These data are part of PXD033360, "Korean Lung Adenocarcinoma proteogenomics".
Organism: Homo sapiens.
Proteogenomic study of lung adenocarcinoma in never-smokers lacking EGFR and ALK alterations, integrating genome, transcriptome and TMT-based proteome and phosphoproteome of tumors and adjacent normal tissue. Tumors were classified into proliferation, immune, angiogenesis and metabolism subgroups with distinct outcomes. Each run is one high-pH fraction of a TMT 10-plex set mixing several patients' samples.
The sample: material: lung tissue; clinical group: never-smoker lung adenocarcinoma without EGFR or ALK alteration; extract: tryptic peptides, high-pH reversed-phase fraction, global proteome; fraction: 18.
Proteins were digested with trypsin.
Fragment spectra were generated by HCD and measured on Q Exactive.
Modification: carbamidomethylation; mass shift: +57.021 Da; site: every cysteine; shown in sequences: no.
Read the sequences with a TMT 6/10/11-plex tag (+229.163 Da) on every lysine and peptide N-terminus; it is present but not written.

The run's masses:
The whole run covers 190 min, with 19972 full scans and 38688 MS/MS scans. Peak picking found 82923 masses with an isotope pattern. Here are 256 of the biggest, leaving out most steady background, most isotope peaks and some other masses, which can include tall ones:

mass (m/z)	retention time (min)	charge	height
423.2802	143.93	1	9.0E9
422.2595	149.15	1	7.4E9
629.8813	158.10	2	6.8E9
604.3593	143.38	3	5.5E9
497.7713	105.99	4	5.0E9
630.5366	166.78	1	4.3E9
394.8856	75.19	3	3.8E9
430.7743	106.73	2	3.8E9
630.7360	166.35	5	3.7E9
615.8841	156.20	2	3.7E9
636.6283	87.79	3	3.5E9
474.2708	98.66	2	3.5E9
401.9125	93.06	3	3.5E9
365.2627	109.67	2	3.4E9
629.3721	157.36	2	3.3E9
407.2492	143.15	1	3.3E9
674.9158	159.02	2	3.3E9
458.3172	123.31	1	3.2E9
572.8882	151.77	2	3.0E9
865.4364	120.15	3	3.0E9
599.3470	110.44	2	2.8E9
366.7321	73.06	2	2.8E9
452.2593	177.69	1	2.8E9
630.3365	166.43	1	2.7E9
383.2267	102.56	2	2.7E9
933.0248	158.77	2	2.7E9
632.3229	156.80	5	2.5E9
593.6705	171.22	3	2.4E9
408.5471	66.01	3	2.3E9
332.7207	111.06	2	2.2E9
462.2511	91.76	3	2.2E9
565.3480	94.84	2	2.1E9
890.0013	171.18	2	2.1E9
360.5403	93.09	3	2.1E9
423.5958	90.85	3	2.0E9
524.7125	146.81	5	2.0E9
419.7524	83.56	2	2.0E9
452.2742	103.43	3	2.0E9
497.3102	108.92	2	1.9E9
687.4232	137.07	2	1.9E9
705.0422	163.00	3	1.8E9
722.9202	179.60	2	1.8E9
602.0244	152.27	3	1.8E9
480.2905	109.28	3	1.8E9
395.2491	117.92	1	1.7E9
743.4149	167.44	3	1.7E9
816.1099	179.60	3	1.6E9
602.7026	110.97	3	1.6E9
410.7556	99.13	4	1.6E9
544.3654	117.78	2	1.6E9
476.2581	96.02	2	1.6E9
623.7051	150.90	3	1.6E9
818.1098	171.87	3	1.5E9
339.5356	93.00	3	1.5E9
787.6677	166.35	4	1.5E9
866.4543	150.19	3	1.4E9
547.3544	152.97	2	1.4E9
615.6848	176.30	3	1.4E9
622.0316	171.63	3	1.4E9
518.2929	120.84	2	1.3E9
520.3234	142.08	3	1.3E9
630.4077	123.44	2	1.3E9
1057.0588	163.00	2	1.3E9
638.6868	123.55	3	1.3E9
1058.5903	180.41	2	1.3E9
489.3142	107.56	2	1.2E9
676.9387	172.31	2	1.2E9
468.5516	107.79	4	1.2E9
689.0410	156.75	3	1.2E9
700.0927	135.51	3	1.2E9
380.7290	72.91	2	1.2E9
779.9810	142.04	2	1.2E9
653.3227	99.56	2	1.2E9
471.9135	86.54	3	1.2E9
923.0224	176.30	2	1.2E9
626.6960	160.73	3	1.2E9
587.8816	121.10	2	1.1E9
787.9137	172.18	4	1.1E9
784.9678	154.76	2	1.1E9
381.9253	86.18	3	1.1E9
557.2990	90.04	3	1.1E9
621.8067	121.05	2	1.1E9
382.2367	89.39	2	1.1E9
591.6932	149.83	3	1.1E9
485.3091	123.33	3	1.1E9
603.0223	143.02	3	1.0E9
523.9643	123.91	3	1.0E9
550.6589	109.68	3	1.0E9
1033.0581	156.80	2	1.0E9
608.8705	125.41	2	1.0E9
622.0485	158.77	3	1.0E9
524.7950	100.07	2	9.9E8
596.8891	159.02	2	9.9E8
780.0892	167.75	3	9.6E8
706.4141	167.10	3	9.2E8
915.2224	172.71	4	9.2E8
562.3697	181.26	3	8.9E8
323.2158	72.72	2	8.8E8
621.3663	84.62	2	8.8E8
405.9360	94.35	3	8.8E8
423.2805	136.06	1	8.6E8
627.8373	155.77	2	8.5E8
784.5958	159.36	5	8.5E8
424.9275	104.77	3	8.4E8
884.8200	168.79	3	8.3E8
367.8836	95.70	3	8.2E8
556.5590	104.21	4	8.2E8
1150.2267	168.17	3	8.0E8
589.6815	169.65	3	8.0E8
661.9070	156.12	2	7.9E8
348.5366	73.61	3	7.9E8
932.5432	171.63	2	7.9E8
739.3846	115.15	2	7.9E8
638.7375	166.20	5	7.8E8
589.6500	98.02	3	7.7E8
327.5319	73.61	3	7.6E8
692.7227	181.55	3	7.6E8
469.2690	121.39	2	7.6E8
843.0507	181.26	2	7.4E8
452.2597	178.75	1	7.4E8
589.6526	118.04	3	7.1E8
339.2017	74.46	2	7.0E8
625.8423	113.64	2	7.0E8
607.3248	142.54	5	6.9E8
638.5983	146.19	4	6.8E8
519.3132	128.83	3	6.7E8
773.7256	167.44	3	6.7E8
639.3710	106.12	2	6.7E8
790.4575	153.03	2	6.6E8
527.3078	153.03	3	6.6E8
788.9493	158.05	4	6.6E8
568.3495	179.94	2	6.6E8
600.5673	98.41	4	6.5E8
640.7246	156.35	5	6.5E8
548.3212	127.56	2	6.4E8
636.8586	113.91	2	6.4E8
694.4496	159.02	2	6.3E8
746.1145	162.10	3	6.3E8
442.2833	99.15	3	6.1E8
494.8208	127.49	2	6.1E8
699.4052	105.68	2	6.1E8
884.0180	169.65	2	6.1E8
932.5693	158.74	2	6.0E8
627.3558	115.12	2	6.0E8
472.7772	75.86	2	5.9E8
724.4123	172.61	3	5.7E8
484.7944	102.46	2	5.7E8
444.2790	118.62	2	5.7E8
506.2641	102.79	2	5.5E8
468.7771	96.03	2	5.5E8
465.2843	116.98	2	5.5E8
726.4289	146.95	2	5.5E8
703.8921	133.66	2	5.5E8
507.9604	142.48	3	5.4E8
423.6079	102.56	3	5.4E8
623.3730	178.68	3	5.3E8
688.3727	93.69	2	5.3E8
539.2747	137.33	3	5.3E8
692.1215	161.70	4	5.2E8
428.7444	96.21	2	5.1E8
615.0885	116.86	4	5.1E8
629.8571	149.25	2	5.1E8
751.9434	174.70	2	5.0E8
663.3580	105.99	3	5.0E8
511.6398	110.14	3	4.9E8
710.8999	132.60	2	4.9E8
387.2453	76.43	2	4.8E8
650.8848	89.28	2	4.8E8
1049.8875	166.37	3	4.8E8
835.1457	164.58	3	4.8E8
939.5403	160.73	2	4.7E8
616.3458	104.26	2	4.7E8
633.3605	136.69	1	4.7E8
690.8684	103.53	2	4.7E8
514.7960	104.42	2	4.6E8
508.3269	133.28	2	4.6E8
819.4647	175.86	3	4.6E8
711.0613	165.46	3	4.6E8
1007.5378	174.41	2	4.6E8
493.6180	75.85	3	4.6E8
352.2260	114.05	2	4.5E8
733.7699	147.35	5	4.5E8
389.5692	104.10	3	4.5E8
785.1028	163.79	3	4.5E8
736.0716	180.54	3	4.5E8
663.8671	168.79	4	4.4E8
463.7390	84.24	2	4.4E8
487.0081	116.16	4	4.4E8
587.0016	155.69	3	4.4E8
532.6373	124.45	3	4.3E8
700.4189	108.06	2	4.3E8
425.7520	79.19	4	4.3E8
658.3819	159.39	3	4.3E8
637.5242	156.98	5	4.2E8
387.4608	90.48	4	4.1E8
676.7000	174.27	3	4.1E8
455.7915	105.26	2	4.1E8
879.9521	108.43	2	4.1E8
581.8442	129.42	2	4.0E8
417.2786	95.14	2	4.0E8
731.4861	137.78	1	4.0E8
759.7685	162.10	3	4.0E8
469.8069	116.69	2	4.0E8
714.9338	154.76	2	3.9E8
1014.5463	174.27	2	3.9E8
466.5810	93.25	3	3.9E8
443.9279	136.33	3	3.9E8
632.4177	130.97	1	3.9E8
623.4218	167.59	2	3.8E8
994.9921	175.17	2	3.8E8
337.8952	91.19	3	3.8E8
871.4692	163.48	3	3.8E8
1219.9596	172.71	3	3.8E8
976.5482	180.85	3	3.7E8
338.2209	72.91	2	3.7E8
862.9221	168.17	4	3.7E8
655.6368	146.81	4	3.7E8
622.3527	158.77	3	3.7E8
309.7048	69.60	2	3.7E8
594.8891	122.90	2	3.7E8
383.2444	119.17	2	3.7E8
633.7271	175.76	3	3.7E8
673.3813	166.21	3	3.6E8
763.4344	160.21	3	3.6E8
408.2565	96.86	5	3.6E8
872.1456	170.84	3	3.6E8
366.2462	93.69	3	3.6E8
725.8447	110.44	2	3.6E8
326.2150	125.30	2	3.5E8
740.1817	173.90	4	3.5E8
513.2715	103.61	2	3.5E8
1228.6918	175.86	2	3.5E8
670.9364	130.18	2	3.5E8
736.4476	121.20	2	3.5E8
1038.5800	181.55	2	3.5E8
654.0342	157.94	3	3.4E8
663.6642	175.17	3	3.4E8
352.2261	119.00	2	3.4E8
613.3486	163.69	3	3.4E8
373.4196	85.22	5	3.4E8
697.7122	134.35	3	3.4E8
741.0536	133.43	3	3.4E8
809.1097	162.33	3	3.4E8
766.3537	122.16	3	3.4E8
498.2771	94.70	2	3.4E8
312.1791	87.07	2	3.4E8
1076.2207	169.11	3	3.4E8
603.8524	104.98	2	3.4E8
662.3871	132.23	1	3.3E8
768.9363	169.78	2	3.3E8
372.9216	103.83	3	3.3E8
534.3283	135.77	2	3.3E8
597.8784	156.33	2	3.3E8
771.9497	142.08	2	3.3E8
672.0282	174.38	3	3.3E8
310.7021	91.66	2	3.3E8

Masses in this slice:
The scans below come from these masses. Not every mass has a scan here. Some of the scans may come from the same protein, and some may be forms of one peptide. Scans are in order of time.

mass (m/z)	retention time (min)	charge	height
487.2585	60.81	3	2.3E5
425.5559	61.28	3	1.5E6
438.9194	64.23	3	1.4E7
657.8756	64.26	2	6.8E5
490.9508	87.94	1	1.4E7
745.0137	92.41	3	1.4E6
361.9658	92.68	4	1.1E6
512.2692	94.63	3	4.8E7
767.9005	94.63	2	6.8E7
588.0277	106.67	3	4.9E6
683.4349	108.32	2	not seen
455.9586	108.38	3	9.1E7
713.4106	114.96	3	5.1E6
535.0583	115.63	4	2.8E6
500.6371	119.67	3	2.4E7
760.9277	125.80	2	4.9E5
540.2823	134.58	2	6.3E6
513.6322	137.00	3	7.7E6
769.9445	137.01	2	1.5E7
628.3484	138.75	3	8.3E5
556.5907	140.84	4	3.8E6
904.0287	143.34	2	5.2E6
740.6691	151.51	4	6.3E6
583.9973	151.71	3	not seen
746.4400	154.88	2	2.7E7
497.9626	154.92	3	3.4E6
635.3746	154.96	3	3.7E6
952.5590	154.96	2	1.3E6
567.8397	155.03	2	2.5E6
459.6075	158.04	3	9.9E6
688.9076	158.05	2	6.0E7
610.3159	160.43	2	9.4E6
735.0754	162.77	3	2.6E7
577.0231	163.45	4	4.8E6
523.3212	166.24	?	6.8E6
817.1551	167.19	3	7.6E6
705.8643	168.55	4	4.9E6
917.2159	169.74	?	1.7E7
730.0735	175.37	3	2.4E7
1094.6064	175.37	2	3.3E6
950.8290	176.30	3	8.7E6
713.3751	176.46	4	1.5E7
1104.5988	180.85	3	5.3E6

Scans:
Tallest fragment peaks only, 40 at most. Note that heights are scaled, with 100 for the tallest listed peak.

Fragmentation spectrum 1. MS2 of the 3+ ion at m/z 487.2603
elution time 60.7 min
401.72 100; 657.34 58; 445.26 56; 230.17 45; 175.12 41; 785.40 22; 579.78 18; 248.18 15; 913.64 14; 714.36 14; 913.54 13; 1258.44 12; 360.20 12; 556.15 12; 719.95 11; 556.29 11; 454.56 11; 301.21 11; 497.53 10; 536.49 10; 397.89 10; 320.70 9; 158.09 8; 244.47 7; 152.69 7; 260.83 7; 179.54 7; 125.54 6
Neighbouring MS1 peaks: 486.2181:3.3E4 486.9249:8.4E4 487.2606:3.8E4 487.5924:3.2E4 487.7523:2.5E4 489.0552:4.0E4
Assigned peaks:
  401.72 y8^2
  657.34 b5
  445.26 b3
  230.17 intact tag
  175.12 y1
  785.40 b7
  579.78 y12^2
  714.36 b6
  360.20 y3
  556.29 y5-NH3
  301.21 b1
  158.09 y1-NH3
Possible sequences:
- ASGPDGATGRGQR with an M+1 precursor | very strong
From: Ras-related protein Rab-27A (RAB27A, P51159)

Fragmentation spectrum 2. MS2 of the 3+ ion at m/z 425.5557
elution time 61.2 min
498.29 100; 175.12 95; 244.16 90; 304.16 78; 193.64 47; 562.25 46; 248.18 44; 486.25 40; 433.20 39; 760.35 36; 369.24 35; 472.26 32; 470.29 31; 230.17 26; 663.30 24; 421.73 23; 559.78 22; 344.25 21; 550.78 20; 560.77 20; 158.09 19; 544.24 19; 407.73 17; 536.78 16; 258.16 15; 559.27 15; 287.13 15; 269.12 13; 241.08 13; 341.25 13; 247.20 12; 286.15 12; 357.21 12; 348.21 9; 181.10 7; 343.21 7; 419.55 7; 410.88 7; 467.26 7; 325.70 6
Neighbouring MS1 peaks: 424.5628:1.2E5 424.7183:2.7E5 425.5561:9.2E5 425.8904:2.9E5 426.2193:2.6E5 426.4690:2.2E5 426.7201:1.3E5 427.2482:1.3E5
Assigned peaks: none made
Possible sequences: none found

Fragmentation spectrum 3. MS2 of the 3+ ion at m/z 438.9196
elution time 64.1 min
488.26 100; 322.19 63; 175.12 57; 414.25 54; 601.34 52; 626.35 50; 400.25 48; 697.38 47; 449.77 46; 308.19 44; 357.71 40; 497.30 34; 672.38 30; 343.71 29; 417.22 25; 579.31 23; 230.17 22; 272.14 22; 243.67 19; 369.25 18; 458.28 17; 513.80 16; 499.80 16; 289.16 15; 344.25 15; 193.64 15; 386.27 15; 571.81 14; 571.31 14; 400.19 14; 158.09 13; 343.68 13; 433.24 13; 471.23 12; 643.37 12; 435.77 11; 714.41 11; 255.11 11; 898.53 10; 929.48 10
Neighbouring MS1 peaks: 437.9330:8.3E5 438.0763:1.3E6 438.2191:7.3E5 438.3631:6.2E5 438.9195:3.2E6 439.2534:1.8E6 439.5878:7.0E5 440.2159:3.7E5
Assigned peaks:
  488.26 y4
  322.19 b3^2
  175.12 y1
  414.25 b5^2
  601.34 y5
  626.35 b3-NH3
  697.38 b4-NH3
  449.77 b6^2
  357.71 b4^2
  497.30 b2-NH3
  672.38 y6
  417.22 y3
  230.17 intact tag
  272.14 y2-NH3
  513.80 b7^2
  289.16 y2
  193.64 b1^2
  386.27 b1
  400.19 y3-NH3
  158.09 y1-NH3
  433.24 precursor-NH3^3
  471.23 y4-NH3
  643.37 b3
  714.41 b4
  898.53 b6
  929.48 y8
Possible sequences:
- RQEAIAQNR | very strong
From: Pre-mRNA-processing-splicing factor 8 (PRPF8, Q6P2Q9)

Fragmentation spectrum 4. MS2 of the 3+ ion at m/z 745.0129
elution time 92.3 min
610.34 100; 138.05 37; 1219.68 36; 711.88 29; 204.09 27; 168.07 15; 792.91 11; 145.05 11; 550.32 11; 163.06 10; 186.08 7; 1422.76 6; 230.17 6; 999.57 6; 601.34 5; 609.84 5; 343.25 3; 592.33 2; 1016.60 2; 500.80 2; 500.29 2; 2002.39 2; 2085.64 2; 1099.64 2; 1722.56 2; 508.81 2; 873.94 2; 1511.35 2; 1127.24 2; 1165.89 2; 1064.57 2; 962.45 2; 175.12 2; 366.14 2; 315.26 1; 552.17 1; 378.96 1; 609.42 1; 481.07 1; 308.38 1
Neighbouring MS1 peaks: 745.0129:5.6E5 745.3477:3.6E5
Assigned peaks: none made
Possible sequences: none found

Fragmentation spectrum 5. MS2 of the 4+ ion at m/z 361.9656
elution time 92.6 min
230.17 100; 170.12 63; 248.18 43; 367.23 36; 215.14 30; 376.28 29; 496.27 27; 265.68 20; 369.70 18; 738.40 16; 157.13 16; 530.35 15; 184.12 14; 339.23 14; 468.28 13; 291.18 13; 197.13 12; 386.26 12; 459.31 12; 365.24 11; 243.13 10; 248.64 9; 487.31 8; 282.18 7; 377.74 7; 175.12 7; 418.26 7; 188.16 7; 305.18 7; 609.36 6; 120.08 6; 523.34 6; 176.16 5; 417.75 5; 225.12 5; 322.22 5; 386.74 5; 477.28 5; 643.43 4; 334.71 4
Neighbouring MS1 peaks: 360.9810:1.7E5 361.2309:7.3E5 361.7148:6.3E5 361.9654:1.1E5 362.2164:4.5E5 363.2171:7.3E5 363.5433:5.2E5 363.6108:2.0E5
Assigned peaks: none made
Possible sequences: no confident match

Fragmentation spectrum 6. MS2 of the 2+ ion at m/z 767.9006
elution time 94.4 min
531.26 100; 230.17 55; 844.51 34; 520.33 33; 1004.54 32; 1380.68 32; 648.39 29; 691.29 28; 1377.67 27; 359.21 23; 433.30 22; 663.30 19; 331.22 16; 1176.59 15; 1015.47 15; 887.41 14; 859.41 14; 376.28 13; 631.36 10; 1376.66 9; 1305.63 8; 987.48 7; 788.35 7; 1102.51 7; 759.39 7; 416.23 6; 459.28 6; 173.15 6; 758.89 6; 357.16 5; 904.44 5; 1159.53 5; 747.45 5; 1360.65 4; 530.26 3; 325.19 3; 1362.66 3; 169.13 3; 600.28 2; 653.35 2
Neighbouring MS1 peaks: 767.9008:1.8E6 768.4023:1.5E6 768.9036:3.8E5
Assigned peaks:
  531.26 b3
  230.17 intact tag
  844.51 y6
  520.33 y3
  1004.54 y7
  648.39 y4
  691.29 b4
  359.21 b1
  433.30 y2
  663.30 a4
  331.22 a1
  1176.59 y9
  1015.47 b7
  887.41 b6
  859.41 a6
  376.28 y1
  631.36 y4-NH3
  987.48 a7
  788.35 b5
  1102.51 b8
  759.39 precursor-NH3^2
  416.23 b2
  758.89 precursor-H2O^2
  357.16 int(CPV)
  1159.53 b9
  747.45 y5
  325.19 int(PVQ)
Possible sequences:
- EGDCPVQSGK | very strong
From: Kininogen-1 (KNG1, P01042)

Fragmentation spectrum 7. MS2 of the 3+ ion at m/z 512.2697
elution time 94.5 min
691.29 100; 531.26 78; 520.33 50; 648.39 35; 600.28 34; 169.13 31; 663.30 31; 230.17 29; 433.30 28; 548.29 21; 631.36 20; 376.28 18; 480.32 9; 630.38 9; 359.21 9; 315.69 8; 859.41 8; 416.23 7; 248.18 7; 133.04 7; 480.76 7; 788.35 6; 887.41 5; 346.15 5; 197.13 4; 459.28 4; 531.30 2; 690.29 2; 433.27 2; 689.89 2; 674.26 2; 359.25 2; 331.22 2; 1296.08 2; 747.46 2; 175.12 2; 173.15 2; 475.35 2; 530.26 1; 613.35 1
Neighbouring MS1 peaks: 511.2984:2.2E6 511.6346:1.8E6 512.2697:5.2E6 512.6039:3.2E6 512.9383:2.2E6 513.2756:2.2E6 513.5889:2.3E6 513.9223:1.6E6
Same neutral mass as scan 6, at another charge and at about the same time. Recurring here: scan 6's b4, b5, b6, y1, y2, y3, y4 and y5.
Assigned peaks:
  691.29 b4
  531.26 b3
  520.33 y3
  648.39 y4
  169.13 int(PV-CO)
  663.30 a4
  230.17 intact tag
  433.30 y2
  631.36 y4-NH3
  376.28 y1
  630.38 y4-H2O
  359.21 b1
  315.69 y4-H2O^2
  859.41 a6
  416.23 b2
  133.04 immonium C(cam)
  788.35 b5
  887.41 b6
  197.13 int(PV)
  359.25 y1-NH3
  331.22 a1
  747.46 y5
Possible sequences:
- EGDCPVQSGK | very strong
From: Kininogen-1 (KNG1, P01042)

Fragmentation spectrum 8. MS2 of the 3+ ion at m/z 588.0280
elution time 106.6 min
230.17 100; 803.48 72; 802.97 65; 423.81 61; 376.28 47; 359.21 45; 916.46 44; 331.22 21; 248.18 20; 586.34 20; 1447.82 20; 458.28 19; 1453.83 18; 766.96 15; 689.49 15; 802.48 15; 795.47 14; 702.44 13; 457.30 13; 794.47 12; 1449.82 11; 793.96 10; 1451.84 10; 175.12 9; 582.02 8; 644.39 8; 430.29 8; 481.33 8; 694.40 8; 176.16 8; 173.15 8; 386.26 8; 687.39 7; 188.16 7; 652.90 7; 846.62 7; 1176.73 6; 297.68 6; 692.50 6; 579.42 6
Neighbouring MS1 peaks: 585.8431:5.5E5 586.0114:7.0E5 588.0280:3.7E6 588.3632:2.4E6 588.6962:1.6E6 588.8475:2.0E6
Assigned peaks:
  230.17 intact tag
  423.81 y3^2
  376.28 y1
  916.46 b6
  586.34 b3
  457.30 b2
  582.02 precursor-H2O^3
  644.39 y7-H2O^2
  687.39 b4
  846.62 y3
  1176.73 y6
Possible sequences:
- NLETDNKIK | moderate
- NLETNDKIK | very weak
From: RecQ-mediated genome instability protein 1 (RMI1, Q9H9A7), if the peptide is right

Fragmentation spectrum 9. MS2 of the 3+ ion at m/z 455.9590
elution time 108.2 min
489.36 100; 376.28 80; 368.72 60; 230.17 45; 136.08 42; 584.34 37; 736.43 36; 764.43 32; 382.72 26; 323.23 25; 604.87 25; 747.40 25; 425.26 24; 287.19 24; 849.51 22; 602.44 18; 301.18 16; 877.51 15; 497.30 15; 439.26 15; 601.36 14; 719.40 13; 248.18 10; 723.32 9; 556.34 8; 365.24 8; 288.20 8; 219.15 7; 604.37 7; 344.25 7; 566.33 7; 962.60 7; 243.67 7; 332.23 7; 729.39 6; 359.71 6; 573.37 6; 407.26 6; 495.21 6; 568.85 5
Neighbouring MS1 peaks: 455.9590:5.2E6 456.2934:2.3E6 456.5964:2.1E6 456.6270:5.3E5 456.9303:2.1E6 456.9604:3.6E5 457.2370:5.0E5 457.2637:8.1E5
Assigned peaks:
  489.36 y2
  376.28 y1
  230.17 intact tag
  136.08 immonium Y
  584.34 b4-NH3
  736.43 a5
  764.43 b5
  382.72 b5^2
  747.40 b5-NH3
  849.51 a6
  602.44 y3
  301.18 b4^2
  877.51 b6
  497.30 b3-NH3
  439.26 b6^2
  601.36 b4
  573.37 a4
Possible sequences:
- RGASYILK | very strong
From: Leukocyte elastase inhibitor (SERPINB1, P30740)

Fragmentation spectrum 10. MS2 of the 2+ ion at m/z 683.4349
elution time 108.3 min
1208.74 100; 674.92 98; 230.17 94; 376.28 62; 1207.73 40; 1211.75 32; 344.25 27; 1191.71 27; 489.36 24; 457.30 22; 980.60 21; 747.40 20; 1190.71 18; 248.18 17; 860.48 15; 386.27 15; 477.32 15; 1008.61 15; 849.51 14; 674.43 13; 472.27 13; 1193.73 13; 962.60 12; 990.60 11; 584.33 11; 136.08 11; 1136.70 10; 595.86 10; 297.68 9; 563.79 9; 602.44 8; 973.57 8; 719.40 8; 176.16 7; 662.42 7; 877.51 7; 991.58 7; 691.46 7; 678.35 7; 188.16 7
The same neutral mass as scan 9, in a different charge state and at about the same time. The peaks in common include scan 9's b6, y1, y2 and y3.
Assigned peaks:
  674.92 precursor-NH3^2
  230.17 intact tag
  376.28 y1
  489.36 y2
  980.60 y7
  747.40 b5-NH3
  860.48 b6-NH3
  386.27 b1
  849.51 a6
  674.43 precursor-H2O^2
  962.60 a7
  990.60 b7
  584.33 b4-NH3
  136.08 immonium Y
  602.44 y3
  973.57 b7-NH3
  877.51 b6
Possible sequences:
- RGASYILK | very strong
From: Leukocyte elastase inhibitor (SERPINB1, P30740)

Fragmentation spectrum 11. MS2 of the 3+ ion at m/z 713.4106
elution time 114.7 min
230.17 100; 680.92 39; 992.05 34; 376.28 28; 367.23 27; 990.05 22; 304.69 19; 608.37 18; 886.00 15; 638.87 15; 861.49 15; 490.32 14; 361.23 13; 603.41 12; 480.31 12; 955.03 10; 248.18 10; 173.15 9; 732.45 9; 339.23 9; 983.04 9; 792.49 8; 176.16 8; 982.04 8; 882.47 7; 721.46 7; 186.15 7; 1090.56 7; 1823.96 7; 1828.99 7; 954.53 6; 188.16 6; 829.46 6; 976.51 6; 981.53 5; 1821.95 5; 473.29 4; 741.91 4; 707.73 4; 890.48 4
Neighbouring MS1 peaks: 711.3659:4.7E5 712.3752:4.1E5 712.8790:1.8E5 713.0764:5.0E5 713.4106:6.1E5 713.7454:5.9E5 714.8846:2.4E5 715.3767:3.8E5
Assigned peaks:
  230.17 intact tag
  376.28 y1
  367.23 b1
  304.69 b3^2
  608.37 b3
  886.00 y13^2
  638.87 b9^2
  861.49 y5
  490.32 y2
  361.23 b4^2
  603.41 y3
  480.31 b2
  732.45 y4
  339.23 a1
  792.49 b5
  721.46 b4
  1090.56 y7
  829.46 y12^2
  976.51 y6
  473.29 y2-NH3
Possible sequences:
- HLQLAVRNDEELNK with an M+1 precursor | very strong
From: Histone H2A type 2-B (H2AC21, Q8IUE6)

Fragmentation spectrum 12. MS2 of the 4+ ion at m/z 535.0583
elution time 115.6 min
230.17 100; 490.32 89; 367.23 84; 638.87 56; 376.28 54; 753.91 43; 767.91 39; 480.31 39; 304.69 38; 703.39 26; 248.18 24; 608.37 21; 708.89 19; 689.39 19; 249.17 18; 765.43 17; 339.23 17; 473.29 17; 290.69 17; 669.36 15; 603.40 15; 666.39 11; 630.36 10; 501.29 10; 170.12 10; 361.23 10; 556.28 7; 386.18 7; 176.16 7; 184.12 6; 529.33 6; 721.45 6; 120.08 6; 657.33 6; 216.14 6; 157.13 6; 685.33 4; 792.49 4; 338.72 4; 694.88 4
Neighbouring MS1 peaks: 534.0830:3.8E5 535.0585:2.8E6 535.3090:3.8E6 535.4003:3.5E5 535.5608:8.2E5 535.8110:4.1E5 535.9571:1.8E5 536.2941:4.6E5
Assigned peaks:
  230.17 intact tag
  490.32 y2
  367.23 b1
  638.87 b9^2
  376.28 y1
  767.91 b11^2
  480.31 b2
  304.69 b3^2
  703.39 b10^2
  608.37 b3
  708.89 y10^2
  765.43 y11^2
  339.23 a1
  473.29 y2-NH3
  603.40 y3
  630.36 b9-NH3^2
  361.23 b4^2
  386.18 int(RND)
  184.12 b1^2
  721.45 b4
  792.49 b5
  694.88 b10-NH3^2
Possible sequences:
- HLQLAVRNDEELNK | very strong
From: Histone H2A type 2-B (H2AC21, Q8IUE6)

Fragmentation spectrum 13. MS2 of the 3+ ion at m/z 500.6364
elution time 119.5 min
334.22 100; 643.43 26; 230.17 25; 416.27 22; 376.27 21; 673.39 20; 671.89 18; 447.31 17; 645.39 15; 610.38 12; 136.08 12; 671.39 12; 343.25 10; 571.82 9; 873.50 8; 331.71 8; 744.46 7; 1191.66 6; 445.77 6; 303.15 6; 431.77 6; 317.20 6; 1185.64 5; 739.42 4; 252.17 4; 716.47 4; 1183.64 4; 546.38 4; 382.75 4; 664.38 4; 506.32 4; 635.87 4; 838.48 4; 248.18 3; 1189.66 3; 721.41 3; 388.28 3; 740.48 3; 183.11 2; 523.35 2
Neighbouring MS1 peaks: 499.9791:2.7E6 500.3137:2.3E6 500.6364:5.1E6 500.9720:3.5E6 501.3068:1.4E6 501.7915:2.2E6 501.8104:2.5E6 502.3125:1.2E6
Assigned peaks:
  230.17 intact tag
  376.27 y1
  447.31 y2
  645.39 b3-NH3
  610.38 y3
  136.08 immonium Y
  343.25 b1
  873.50 b5-NH3
  331.71 b3^2
  744.46 b4-NH3
  445.77 b5^2
  739.42 y4
  506.32 b2
  838.48 y5
  721.41 y4-H2O
Possible sequences:
- LYRVEYAK | very strong
From: Poly [ADP-ribose] polymerase 1 (PARP1, P09874)

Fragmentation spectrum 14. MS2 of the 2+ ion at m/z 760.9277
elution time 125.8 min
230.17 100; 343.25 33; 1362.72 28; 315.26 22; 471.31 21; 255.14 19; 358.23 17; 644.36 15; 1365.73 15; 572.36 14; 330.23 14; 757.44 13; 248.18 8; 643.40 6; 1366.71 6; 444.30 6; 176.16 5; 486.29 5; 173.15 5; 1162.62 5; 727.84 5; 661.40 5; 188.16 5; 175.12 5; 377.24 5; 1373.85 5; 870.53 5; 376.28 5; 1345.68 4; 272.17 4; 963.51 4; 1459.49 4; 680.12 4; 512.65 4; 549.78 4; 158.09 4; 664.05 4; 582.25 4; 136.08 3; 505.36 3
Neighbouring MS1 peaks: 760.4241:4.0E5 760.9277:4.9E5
Assigned peaks:
  230.17 intact tag
  255.14 y2-NH3
  358.23 b1
  644.36 b4
  330.23 a1
  757.44 b5
  486.29 b2
  1162.62 y10
  175.12 y1
  870.53 b6
  272.17 y2
  963.51 y8
  158.09 y1-NH3
  136.08 immonium Y
Possible sequences:
- QQASILSQYPR with an M+1 precursor | very strong
From: Telomerase protein component 1 (TEP1, Q99973)

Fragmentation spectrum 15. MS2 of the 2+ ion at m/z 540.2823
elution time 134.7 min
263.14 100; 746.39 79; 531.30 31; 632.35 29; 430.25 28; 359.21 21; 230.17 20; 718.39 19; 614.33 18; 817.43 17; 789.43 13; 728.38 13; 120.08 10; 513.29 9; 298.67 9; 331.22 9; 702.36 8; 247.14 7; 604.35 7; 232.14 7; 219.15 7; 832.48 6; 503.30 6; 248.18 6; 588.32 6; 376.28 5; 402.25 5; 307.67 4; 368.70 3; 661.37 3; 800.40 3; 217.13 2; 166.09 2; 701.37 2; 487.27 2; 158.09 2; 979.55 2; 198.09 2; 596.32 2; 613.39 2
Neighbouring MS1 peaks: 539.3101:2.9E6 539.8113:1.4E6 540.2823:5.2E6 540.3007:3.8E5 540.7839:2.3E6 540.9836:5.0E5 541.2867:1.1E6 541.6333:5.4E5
Assigned peaks:
  263.14 y2
  746.39 b5
  531.30 b3
  632.35 b4
  430.25 b2
  359.21 b1
  230.17 intact tag
  718.39 a5
  614.33 b4-H2O
  817.43 b6
  789.43 a6
  728.38 b5-H2O
  120.08 immonium F
  513.29 b3-H2O
  331.22 a1
  604.35 a4
  503.30 a3
  402.25 a2
  800.40 b6-NH3
  166.09 y1
Possible sequences:
- EATTNAPF | very strong
From: Leukocyte elastase inhibitor (SERPINB1, P30740)

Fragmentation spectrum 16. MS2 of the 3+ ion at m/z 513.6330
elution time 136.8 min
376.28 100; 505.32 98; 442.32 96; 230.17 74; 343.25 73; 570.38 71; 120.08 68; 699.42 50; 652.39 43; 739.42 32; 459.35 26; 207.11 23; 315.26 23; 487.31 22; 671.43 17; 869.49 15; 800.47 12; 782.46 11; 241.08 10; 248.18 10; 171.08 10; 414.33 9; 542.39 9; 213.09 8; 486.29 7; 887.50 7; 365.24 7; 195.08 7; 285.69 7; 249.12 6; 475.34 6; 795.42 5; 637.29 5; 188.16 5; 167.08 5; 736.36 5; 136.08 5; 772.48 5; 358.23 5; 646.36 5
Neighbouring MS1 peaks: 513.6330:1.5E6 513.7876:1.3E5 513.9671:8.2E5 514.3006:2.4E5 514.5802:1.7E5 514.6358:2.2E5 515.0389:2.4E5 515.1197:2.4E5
Assigned peaks:
  376.28 y1
  505.32 y2
  442.32 b2
  230.17 intact tag
  343.25 b1
  570.38 b3
  120.08 immonium F
  699.42 b4
  652.39 y3
  739.42 y4
  315.26 a1
  487.31 y2-H2O
  671.43 a4
  869.49 b6-H2O
  800.47 b5
  782.46 b5-H2O
  414.33 a2
  542.39 a3
  887.50 b6
  772.48 a5
Possible sequences:
- IVQETSFEK | very strong
From: Sulfotransferase 1C2 (SULT1C2, O00338)

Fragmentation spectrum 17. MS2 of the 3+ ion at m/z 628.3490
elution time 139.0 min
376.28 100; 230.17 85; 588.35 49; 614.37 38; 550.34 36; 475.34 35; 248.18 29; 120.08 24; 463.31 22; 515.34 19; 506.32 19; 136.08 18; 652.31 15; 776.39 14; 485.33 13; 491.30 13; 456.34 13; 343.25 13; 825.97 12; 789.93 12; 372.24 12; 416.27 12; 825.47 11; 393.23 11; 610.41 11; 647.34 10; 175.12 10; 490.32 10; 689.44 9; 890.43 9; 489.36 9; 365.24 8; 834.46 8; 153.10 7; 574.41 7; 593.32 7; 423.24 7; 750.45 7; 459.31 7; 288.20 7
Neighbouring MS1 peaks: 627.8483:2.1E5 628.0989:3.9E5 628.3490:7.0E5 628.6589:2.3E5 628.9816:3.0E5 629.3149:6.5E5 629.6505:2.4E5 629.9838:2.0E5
Assigned peaks:
  376.28 y1
  230.17 intact tag
  614.37 b4
  475.34 y2
  136.08 immonium Y
  485.33 b3
  372.24 b2
  689.44 y4
  834.46 b6
  574.41 y3
Possible sequences:
- AAIEYGTEEDVVK with an M+1 precursor | very strong
From: Neurobeachin (NBEA, Q8NFP9)

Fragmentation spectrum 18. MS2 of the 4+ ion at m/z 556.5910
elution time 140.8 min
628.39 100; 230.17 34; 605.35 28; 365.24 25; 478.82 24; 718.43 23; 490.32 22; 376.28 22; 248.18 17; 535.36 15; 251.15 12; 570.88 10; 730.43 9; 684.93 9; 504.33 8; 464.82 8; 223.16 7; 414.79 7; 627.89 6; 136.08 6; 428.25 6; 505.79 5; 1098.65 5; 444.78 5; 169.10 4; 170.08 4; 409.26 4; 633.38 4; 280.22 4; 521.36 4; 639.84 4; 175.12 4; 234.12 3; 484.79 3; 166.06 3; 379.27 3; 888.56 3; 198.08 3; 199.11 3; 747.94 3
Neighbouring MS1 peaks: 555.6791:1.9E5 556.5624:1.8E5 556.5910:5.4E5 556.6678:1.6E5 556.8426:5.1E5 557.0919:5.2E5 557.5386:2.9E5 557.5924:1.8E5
Assigned peaks:
  628.39 b8^2
  230.17 intact tag
  605.35 y3
  478.82 b5^2
  718.43 y4
  490.32 y2
  376.28 y1
  535.36 b6^2
  251.15 int(LH)
  570.88 b7^2
  684.93 b9^2
  223.16 int(LH-CO)
  414.79 b4^2
  428.25 y5^2
  484.79 y6^2
  379.27 b3^2
Possible sequences:
- KLGAQLADLHLDNK | very strong
From: Ketosamine-3-kinase (FN3KRP, Q9HA64)

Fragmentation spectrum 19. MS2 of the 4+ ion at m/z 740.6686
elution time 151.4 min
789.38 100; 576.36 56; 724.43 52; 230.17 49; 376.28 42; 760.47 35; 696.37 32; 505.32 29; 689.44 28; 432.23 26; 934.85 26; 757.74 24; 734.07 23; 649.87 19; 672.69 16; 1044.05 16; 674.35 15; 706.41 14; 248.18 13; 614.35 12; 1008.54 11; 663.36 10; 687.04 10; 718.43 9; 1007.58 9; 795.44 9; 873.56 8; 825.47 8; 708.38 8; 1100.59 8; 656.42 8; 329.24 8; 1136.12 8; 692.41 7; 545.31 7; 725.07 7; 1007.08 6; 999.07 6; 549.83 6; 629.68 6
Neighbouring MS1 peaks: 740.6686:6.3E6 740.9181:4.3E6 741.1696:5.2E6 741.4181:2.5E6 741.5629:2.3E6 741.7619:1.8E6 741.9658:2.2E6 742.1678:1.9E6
Assigned peaks:
  789.38 b5
  576.36 y3
  724.43 y15^3
  230.17 intact tag
  376.28 y1
  760.47 y5
  696.37 b14^3
  505.32 y2
  689.44 y4
  432.23 b2
  757.74 b16^3
  734.07 b15^3
  672.69 b13^3
  1044.05 b14^2
  674.35 b4
  1008.54 b13^2
  795.44 b17^3
  873.56 y6
  1100.59 b15^2
  1136.12 b16^2
  545.31 b3
  629.68 b12^3
Possible sequences:
- SDLEDQRVVKEEEAIALAEK | very strong
From: Ras-related protein Rab-27A (RAB27A, P51159)

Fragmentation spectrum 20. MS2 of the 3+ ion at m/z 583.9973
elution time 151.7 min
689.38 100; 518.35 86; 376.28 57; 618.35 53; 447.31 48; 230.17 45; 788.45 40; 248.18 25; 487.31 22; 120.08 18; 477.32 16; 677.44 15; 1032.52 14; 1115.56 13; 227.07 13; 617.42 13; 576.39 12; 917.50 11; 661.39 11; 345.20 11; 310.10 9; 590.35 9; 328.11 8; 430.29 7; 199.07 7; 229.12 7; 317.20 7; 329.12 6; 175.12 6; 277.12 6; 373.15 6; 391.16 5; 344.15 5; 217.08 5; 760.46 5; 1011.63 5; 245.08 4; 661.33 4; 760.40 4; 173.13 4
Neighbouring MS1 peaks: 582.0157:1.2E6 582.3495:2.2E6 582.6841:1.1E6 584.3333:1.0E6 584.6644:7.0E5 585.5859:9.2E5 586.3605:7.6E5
Assigned peaks:
  689.38 b5
  518.35 y3
  376.28 y1
  618.35 b4
  447.31 y2
  230.17 intact tag
  788.45 b6
  487.31 b3
  1032.52 b8
  1115.56 b9-H2O
  227.07 int(ED-H2O)
  617.42 y4
  917.50 b7
  661.39 a5
  590.35 a4
  430.29 b2
  199.07 int(DT-H2O)
  229.12 int(VE)
  317.20 b1
  344.15 int(VED)
  217.08 int(DT)
  760.46 a6
  245.08 int(ED)
Possible sequences:
- SLGMAVEDTVAAK | very strong
From: Ketimine reductase mu-crystallin (CRYM, Q14894)

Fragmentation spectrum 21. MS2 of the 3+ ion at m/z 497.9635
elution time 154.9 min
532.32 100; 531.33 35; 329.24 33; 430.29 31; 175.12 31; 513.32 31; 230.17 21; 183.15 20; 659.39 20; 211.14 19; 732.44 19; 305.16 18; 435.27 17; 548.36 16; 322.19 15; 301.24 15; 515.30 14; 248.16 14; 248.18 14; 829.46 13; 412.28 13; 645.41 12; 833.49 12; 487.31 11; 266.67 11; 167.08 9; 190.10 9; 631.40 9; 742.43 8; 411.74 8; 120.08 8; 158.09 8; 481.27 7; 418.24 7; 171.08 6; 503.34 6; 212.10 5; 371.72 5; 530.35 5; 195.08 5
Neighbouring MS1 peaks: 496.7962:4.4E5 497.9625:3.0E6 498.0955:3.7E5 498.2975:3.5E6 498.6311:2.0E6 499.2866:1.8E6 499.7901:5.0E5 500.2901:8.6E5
Assigned peaks:
  532.32 y4
  531.33 b3
  329.24 b1
  430.29 b2
  175.12 y1
  513.32 b3-H2O
  230.17 intact tag
  183.15 int(LP-CO)
  659.39 b4
  211.14 int(LP)
  732.44 y6
  305.16 y2-NH3
  435.27 y3
  322.19 y2
  301.24 a1
  515.30 y4-NH3
  829.46 b6-H2O
  412.28 b2-H2O
  645.41 y5
  833.49 y7
  266.67 y4^2
  631.40 a4
  742.43 b5-H2O
  120.08 immonium F
  158.09 y1-NH3
  481.27 y8^2
  418.24 y3-NH3
  503.34 a3
Possible sequences:
- VTTQTSLPLFR | very strong
From: Sorting nexin-1 (SNX1, Q13596)

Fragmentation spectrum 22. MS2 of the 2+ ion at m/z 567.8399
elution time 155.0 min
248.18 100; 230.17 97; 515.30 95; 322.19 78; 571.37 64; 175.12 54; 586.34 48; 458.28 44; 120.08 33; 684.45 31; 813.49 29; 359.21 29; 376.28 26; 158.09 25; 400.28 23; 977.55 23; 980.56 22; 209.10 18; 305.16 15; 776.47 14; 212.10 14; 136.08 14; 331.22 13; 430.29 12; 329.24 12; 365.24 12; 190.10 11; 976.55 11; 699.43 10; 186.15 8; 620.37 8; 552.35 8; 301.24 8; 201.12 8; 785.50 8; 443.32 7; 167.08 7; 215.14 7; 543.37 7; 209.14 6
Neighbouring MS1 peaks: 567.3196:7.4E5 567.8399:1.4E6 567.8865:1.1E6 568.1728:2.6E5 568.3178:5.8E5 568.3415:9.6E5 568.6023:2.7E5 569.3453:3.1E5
Assigned peaks:
  230.17 intact tag
  322.19 y2
  571.37 b3
  175.12 y1
  458.28 b2
  120.08 immonium F
  684.45 b4
  813.49 b5
  359.21 b1
  158.09 y1-NH3
  305.16 y2-NH3
  776.47 y6
  331.22 a1
  430.29 a2
  785.50 a5
  543.37 a3
Possible sequences:
- EVLLEFR | very strong
From: M-phase phosphoprotein 8 (MPHOSPH8, Q99549)

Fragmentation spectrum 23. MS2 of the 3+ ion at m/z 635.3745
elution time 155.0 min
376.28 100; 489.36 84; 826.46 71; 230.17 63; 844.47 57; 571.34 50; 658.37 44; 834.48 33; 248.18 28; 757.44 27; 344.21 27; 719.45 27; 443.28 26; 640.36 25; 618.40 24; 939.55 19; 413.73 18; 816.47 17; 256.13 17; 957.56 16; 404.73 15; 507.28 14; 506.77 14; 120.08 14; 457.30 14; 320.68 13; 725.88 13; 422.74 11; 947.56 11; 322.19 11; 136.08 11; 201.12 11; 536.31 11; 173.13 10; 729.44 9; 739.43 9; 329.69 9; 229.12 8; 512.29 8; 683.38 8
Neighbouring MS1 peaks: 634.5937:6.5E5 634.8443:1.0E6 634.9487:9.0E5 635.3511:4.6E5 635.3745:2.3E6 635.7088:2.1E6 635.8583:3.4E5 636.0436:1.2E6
Assigned peaks:
  376.28 y1
  489.36 y2
  826.46 b6-H2O
  230.17 intact tag
  844.47 b6
  571.34 b3
  658.37 b4
  834.48 y5
  757.44 b5
  344.21 b1
  719.45 y4
  443.28 b2
  640.36 b4-H2O
  618.40 y3
  939.55 b7-H2O
  816.47 y5-H2O
  957.56 b7
  947.56 y6
  201.12 int(SI)
  173.13 int(SI-CO)
  729.44 a5
  739.43 b5-H2O
  229.12 int(ID)
Possible sequences:
- NVQSVSIIDTELK | very strong
From: Pachytene checkpoint protein 2 homolog (TRIP13, Q15645)

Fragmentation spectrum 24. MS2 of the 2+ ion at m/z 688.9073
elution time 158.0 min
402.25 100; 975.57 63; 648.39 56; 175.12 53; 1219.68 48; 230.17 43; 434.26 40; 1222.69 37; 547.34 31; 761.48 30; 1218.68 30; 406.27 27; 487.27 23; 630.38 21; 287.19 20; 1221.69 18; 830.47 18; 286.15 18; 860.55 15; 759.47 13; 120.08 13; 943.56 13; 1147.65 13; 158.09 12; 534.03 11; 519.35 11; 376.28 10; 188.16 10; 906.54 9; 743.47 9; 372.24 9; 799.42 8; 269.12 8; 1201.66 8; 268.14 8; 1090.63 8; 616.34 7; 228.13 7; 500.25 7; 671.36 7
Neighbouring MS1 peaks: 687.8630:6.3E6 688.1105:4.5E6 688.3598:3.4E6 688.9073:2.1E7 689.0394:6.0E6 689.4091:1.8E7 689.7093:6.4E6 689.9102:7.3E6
Assigned peaks:
  402.25 y3
  975.57 b7
  648.39 b4
  175.12 y1
  230.17 intact tag
  434.26 b2
  547.34 b3
  761.48 b5
  406.27 a2
  630.38 b4-H2O
  287.19 b1
  830.47 y7
  286.15 y2-NH3
  860.55 b6
  120.08 immonium F
  943.56 y8
  158.09 y1-NH3
  519.35 a3
  743.47 b5-H2O
  1090.63 y9
  616.34 y5
  228.13 int(VQ)
  500.25 y4-NH3
Possible sequences:
- GFITIVDVQR | very strong
From: Glycerol-3-phosphate dehydrogenase, mitochondrial (GPD2, P43304)
Apparently also in the isolation window: QEPSQGTTTFAVTSILR (3+, m/z 689.04): b2 487.27, b4 671.36, y7 759.47, b5 799.42, y8 906.54

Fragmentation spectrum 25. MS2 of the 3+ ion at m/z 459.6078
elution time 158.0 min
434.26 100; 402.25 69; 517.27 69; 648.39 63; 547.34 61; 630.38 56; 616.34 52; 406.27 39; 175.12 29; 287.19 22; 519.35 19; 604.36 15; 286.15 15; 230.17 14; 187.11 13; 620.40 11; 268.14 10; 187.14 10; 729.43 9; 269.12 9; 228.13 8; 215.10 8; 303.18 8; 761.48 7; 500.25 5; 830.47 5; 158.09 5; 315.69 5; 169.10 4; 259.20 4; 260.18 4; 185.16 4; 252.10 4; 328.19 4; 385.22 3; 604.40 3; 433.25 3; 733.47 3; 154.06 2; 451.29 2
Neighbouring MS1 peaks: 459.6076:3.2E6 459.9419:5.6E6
The same neutral mass as scan 24, in a different charge state and at about the same time. Recurring here: scan 24's b2, b3, b4, b5, y1, y3, y5 and y7.
Assigned peaks:
  434.26 b2
  402.25 y3
  517.27 y4
  648.39 b4
  547.34 b3
  630.38 b4-H2O
  616.34 y5
  406.27 a2
  175.12 y1
  287.19 b1
  519.35 a3
  286.15 y2-NH3
  230.17 intact tag
  187.11 int(VD-CO)
  620.40 a4
  729.43 y6
  228.13 int(VQ)
  215.10 int(VD)
  303.18 y2
  761.48 b5
  500.25 y4-NH3
  830.47 y7
  158.09 y1-NH3
  259.20 a1
  328.19 int(IVD)
  385.22 y3-NH3
Possible sequences:
- GFITIVDVQR | very strong
From: Glycerol-3-phosphate dehydrogenase, mitochondrial (GPD2, P43304)

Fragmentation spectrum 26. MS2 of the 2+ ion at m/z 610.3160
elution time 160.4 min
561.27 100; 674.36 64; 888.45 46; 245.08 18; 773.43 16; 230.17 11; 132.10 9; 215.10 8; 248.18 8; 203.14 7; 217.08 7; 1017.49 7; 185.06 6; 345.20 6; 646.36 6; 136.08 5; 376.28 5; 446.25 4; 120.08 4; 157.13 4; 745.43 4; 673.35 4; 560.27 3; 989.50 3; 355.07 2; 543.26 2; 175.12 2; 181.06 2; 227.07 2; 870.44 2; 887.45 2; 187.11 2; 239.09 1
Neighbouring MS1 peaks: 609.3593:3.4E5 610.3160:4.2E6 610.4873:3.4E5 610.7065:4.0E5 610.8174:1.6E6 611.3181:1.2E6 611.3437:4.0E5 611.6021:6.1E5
Assigned peaks:
  561.27 b3
  674.36 b4
  888.45 b6
  245.08 int(DE)
  773.43 b5
  230.17 intact tag
  132.10 y1
  215.10 int(VD)
  203.14 y2
  217.08 int(TD)
  1017.49 b7
  345.20 b1
  646.36 a4
  446.25 b2
  745.43 a5
  989.50 a7
  543.26 b3-H2O
  227.07 int(DE-H2O)
  870.44 b6-H2O
  187.11 int(VD-CO)
Possible sequences:
- DTDIVDEAI | very strong
From: Actin-related protein 2/3 complex subunit 3 (ARPC3, O15145)

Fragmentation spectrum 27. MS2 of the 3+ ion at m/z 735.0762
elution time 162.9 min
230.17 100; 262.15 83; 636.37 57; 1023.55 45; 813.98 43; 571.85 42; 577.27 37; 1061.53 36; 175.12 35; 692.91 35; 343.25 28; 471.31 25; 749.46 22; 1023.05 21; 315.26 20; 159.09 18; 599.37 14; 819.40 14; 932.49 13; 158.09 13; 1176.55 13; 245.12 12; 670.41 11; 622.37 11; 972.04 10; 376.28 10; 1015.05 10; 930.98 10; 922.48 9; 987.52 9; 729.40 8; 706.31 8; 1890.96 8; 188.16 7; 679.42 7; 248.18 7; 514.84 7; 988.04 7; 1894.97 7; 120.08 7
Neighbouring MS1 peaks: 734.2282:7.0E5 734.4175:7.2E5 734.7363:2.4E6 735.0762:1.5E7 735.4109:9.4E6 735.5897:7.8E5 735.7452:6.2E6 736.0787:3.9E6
Assigned peaks:
  230.17 intact tag
  262.15 y2
  636.37 b7^2
  813.98 b10^2
  571.85 b6^2
  577.27 y4
  1061.53 y8
  175.12 y1
  692.91 b8^2
  343.25 b1
  471.31 b2
  749.46 b9^2
  315.26 a1
  159.09 immonium W
  599.37 b3
  819.40 y6
  932.49 y7
  158.09 y1-NH3
  1176.55 y9
  245.12 y2-NH3
  670.41 b4
  1015.05 b13^2
  930.98 y13^2
  922.48 y13-NH3^2
  729.40 precursor-NH3^3
  706.31 y5
Possible sequences:
- LQQAKDEILEWESR | very strong
From: Sorting nexin-1 (SNX1, Q13596)

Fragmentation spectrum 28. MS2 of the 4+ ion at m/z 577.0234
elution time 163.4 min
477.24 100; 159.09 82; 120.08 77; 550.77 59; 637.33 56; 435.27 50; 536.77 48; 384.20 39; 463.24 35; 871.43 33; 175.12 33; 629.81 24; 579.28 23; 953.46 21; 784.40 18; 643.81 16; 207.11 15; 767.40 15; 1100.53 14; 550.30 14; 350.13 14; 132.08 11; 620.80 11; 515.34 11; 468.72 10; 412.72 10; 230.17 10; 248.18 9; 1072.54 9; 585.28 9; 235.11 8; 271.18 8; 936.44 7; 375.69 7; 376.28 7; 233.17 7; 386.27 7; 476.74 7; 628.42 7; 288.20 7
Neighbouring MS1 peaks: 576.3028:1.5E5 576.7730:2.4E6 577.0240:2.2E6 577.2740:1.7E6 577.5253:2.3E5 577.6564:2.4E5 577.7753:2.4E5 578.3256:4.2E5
Assigned peaks:
  477.24 b6^2
  159.09 immonium W
  120.08 immonium F
  550.77 b7^2
  637.33 y5
  435.27 y3
  384.20 b4^2
  871.43 y7
  175.12 y1
  953.46 b6
  784.40 y6
  643.81 b8^2
  207.11 int(SF-CO)
  767.40 b4
  1100.53 b7
  550.30 y4
  350.13 int(FSD)
  468.72 b6-NH3^2
  412.72 b5^2
  230.17 intact tag
  1072.54 a7
  235.11 int(SF)
  271.18 y2-NH3
  936.44 b6-NH3
  375.69 b4-NH3^2
  386.27 b1
  288.20 y2
Possible sequences:
- RHEDGEFWM[Oxidation]SFSDFLR with an M+1 precursor | very strong
From: Calpain-2 catalytic subunit (CAPN2, P17655)

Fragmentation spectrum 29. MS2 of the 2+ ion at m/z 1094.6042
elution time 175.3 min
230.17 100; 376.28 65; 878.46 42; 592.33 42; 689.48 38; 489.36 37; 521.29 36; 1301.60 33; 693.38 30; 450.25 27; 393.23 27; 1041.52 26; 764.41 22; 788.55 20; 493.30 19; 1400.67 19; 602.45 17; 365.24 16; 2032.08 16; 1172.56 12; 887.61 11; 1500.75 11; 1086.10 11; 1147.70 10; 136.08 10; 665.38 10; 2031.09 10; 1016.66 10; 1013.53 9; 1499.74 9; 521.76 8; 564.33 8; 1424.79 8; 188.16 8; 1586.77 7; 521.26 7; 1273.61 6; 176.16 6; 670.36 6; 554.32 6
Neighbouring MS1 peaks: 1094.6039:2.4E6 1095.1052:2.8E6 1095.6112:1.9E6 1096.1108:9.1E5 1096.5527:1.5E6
Assigned peaks:
  230.17 intact tag
  376.28 y1
  878.46 b7
  592.33 b4
  689.48 y4
  489.36 y2
  521.29 b3
  1301.60 b10
  693.38 b5
  450.25 b2
  393.23 b1
  1041.52 b8
  764.41 b6
  788.55 y5
  493.30 a3
  1400.67 b11
  602.45 y3
  365.24 a1
  1172.56 b9
  887.61 y6
  1500.75 b12+i
  1086.10 precursor-NH3^2
  1147.70 y8
  136.08 immonium Y
  665.38 a5
  1016.66 y7
  1013.53 a8
  1499.74 b12
  564.33 a4
  1586.77 b13
  1273.61 a10
Possible sequences:
- YGAATANYMEVVSLLK | very strong
From: Glycerol-3-phosphate dehydrogenase, mitochondrial (GPD2, P43304)

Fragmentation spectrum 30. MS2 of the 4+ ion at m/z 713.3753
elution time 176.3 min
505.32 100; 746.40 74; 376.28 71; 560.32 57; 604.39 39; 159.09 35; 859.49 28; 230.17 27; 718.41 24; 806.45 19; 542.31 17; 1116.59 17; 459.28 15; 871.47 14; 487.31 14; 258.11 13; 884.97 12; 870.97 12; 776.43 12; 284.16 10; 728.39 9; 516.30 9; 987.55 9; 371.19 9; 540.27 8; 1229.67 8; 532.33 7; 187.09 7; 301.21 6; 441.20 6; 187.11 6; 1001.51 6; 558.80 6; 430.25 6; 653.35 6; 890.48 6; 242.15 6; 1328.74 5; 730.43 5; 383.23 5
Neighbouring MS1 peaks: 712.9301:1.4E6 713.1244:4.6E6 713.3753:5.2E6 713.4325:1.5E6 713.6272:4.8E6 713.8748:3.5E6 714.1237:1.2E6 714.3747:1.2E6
Assigned peaks:
  505.32 y2
  746.40 b5
  376.28 y1
  560.32 b4
  604.39 y3
  159.09 immonium W
  859.49 b6
  230.17 intact tag
  718.41 a5
  542.31 b4-H2O
  1116.59 b8
  459.28 b3
  487.31 y2-H2O
  258.11 int(QE)
  776.43 y5
  728.39 b5-H2O
  987.55 b7
  371.19 int(IQE)
  1229.67 b9
  532.33 a4
  301.21 b1
  1001.51 y7-NH3
  890.48 y6
  242.15 int(IQ)
  1328.74 b10
Possible sequences:
- AGTTWIQEIVDM[Oxidation]IEQNGDVEK | strong
From: Sulfotransferase 1C2 (SULT1C2, O00338)

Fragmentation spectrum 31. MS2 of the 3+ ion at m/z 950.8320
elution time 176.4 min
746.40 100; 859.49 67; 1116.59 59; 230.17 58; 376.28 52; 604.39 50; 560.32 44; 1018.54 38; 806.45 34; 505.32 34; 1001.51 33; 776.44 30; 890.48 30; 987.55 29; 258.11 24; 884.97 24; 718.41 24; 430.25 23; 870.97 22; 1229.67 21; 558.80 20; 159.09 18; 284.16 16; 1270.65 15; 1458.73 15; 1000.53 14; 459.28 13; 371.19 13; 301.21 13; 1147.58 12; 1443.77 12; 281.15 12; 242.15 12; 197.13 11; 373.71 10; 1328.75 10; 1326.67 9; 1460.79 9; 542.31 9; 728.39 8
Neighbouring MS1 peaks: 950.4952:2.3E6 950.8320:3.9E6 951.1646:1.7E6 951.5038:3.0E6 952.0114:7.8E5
Same neutral mass as scan 30, at another charge and at about the same time. The peaks in common include that scan's b8, b9, b10, y1, y2, y3, y5 and y6.
Assigned peaks:
  746.40 b5
  859.49 b6
  1116.59 b8
  230.17 intact tag
  376.28 y1
  604.39 y3
  560.32 b4
  1018.54 y7
  505.32 y2
  1001.51 y7-NH3
  776.44 y5
  890.48 y6
  987.55 b7
  258.11 int(QE)
  718.41 a5
  1229.67 b9
  159.09 immonium W
  1458.73 y11-CH4SO
  1000.53 y7-H2O
  459.28 b3
  371.19 int(IQE)
  301.21 b1
  1147.58 y8
  1443.77 b11
  242.15 int(IQ)
  1328.75 b10
  542.31 b4-H2O
  728.39 b5-H2O
Possible sequences:
- AGTTWIQEIVDM[Oxidation]IEQNGDVEK | strong
From: Sulfotransferase 1C2 (SULT1C2, O00338)

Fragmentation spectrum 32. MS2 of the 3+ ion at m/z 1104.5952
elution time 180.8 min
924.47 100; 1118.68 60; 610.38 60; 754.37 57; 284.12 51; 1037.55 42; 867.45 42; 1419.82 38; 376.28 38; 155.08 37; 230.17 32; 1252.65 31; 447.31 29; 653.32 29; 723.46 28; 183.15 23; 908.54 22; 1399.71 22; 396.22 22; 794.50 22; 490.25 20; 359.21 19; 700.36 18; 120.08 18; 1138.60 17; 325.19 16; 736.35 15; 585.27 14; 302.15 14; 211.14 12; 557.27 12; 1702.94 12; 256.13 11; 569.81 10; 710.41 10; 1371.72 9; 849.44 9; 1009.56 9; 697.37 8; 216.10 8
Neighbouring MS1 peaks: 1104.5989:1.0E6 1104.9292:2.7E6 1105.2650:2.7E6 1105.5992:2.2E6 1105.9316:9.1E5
Assigned peaks:
  924.47 b6
  1118.68 y8
  610.38 y3
  754.37 b4
  284.12 int(PGE)
  1037.55 b7
  867.45 b5
  1419.82 y11
  376.28 y1
  155.08 int(PG)
  230.17 intact tag
  1252.65 b9
  447.31 y2
  653.32 b3
  723.46 y4
  183.15 int(PI-CO)
  908.54 y6
  1399.71 b10
  396.22 int(PLNA)
  794.50 y5
  490.25 b2
  359.21 b1
  120.08 immonium F
  1138.60 b8
  325.19 int(PLN)
  736.35 b4-H2O
  585.27 int(PGEPGF)
  302.15 int(PGF)
  211.14 int(PI)
  1702.94 y14
  710.41 y11^2
  1371.72 a10
  849.44 b5-H2O
  1009.56 a7
  216.10 int(TN)
Possible sequences:
- EMYTLGITNFPIPGEPGFPLNAIYAK | very strong
From: Actin-related protein 2/3 complex subunit 3 (ARPC3, O15145)

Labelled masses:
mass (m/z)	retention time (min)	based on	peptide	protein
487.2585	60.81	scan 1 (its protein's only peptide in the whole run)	ASGPDGATGRGQR with an M+1 precursor	RAB27A (rests on one peptide)
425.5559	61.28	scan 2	not assigned	-
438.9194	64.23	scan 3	RQEAIAQNR	PRPF8
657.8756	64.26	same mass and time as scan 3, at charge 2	RQEAIAQNR	PRPF8
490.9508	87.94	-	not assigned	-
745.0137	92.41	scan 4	not assigned	-
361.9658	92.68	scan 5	not assigned	-
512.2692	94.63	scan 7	EGDCPVQSGK	KNG1
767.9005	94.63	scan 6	EGDCPVQSGK	KNG1
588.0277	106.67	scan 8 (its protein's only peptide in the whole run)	NLETDNKIK (uncertain)	RMI1, if the peptide is right (rests on one peptide)
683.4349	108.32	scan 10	RGASYILK	SERPINB1
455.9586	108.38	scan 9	RGASYILK	SERPINB1
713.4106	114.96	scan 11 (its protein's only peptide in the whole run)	HLQLAVRNDEELNK with an M+1 precursor	H2AC21 (rests on one peptide)
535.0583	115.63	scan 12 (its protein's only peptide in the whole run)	HLQLAVRNDEELNK	H2AC21 (rests on one peptide)
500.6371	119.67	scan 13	LYRVEYAK	PARP1
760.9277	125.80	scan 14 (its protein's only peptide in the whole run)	QQASILSQYPR with an M+1 precursor	TEP1 (rests on one peptide)
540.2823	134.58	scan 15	EATTNAPF	SERPINB1
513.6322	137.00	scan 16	IVQETSFEK	SULT1C2
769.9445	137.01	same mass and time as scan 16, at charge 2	IVQETSFEK	SULT1C2
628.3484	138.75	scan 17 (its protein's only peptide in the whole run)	AAIEYGTEEDVVK with an M+1 precursor	NBEA (rests on one peptide)
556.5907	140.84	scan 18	KLGAQLADLHLDNK	FN3KRP
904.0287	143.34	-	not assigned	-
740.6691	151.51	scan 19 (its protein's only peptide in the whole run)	SDLEDQRVVKEEEAIALAEK	RAB27A (rests on one peptide)
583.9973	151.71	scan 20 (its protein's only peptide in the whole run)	SLGMAVEDTVAAK	CRYM (rests on one peptide)
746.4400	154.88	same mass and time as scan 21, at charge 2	VTTQTSLPLFR	SNX1
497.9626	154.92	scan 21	VTTQTSLPLFR	SNX1
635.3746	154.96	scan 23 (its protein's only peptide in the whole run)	NVQSVSIIDTELK	TRIP13 (rests on one peptide)
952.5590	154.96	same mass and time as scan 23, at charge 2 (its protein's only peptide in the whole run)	NVQSVSIIDTELK	TRIP13 (rests on one peptide)
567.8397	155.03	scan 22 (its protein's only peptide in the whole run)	EVLLEFR	MPHOSPH8 (rests on one peptide)
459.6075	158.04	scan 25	GFITIVDVQR	GPD2
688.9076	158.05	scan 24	GFITIVDVQR	GPD2
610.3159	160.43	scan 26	DTDIVDEAI	ARPC3
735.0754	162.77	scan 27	LQQAKDEILEWESR	SNX1
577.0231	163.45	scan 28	RHEDGEFWM[Oxidation]SFSDFLR with an M+1 precursor	CAPN2
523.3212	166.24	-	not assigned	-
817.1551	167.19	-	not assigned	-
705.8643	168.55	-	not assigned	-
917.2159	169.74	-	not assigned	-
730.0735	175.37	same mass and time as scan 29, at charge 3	YGAATANYMEVVSLLK	GPD2
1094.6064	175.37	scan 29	YGAATANYMEVVSLLK	GPD2
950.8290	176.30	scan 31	AGTTWIQEIVDM[Oxidation]IEQNGDVEK	SULT1C2
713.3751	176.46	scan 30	AGTTWIQEIVDM[Oxidation]IEQNGDVEK	SULT1C2
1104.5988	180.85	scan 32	EMYTLGITNFPIPGEPGFPLNAIYAK	ARPC3

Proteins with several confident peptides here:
- Scans 1 and 19: 2 peptides of Ras-related protein Rab-27A (RAB27A, P51159). These scans cover residues 55-67 and 135-154 of its 221 residues.
- Scans 9, 10 and 15: 2 peptides of Leukocyte elastase inhibitor (SERPINB1, P30740). These scans cover residues 80-87 and 178-185 of its 379 residues.
- Scans 16, 30 and 31: 2 peptides of Sulfotransferase 1C2 (SULT1C2, O00338). These scans cover residues 50-70 and 224-232 of its 296 residues.
- Scans 21 and 27: 2 peptides of Sorting nexin-1 (SNX1, Q13596). These scans cover residues 167-177 and 446-459 of its 522 residues.
- Scans 24, 25 and 29: 2 peptides of Glycerol-3-phosphate dehydrogenase, mitochondrial (GPD2, P43304). These scans cover residues 239-254 and 641-650 of its 727 residues.
- Scans 26 and 32: 2 peptides of Actin-related protein 2/3 complex subunit 3 (ARPC3, O15145). These scans cover residues 38-46 and 94-119 of its 178 residues.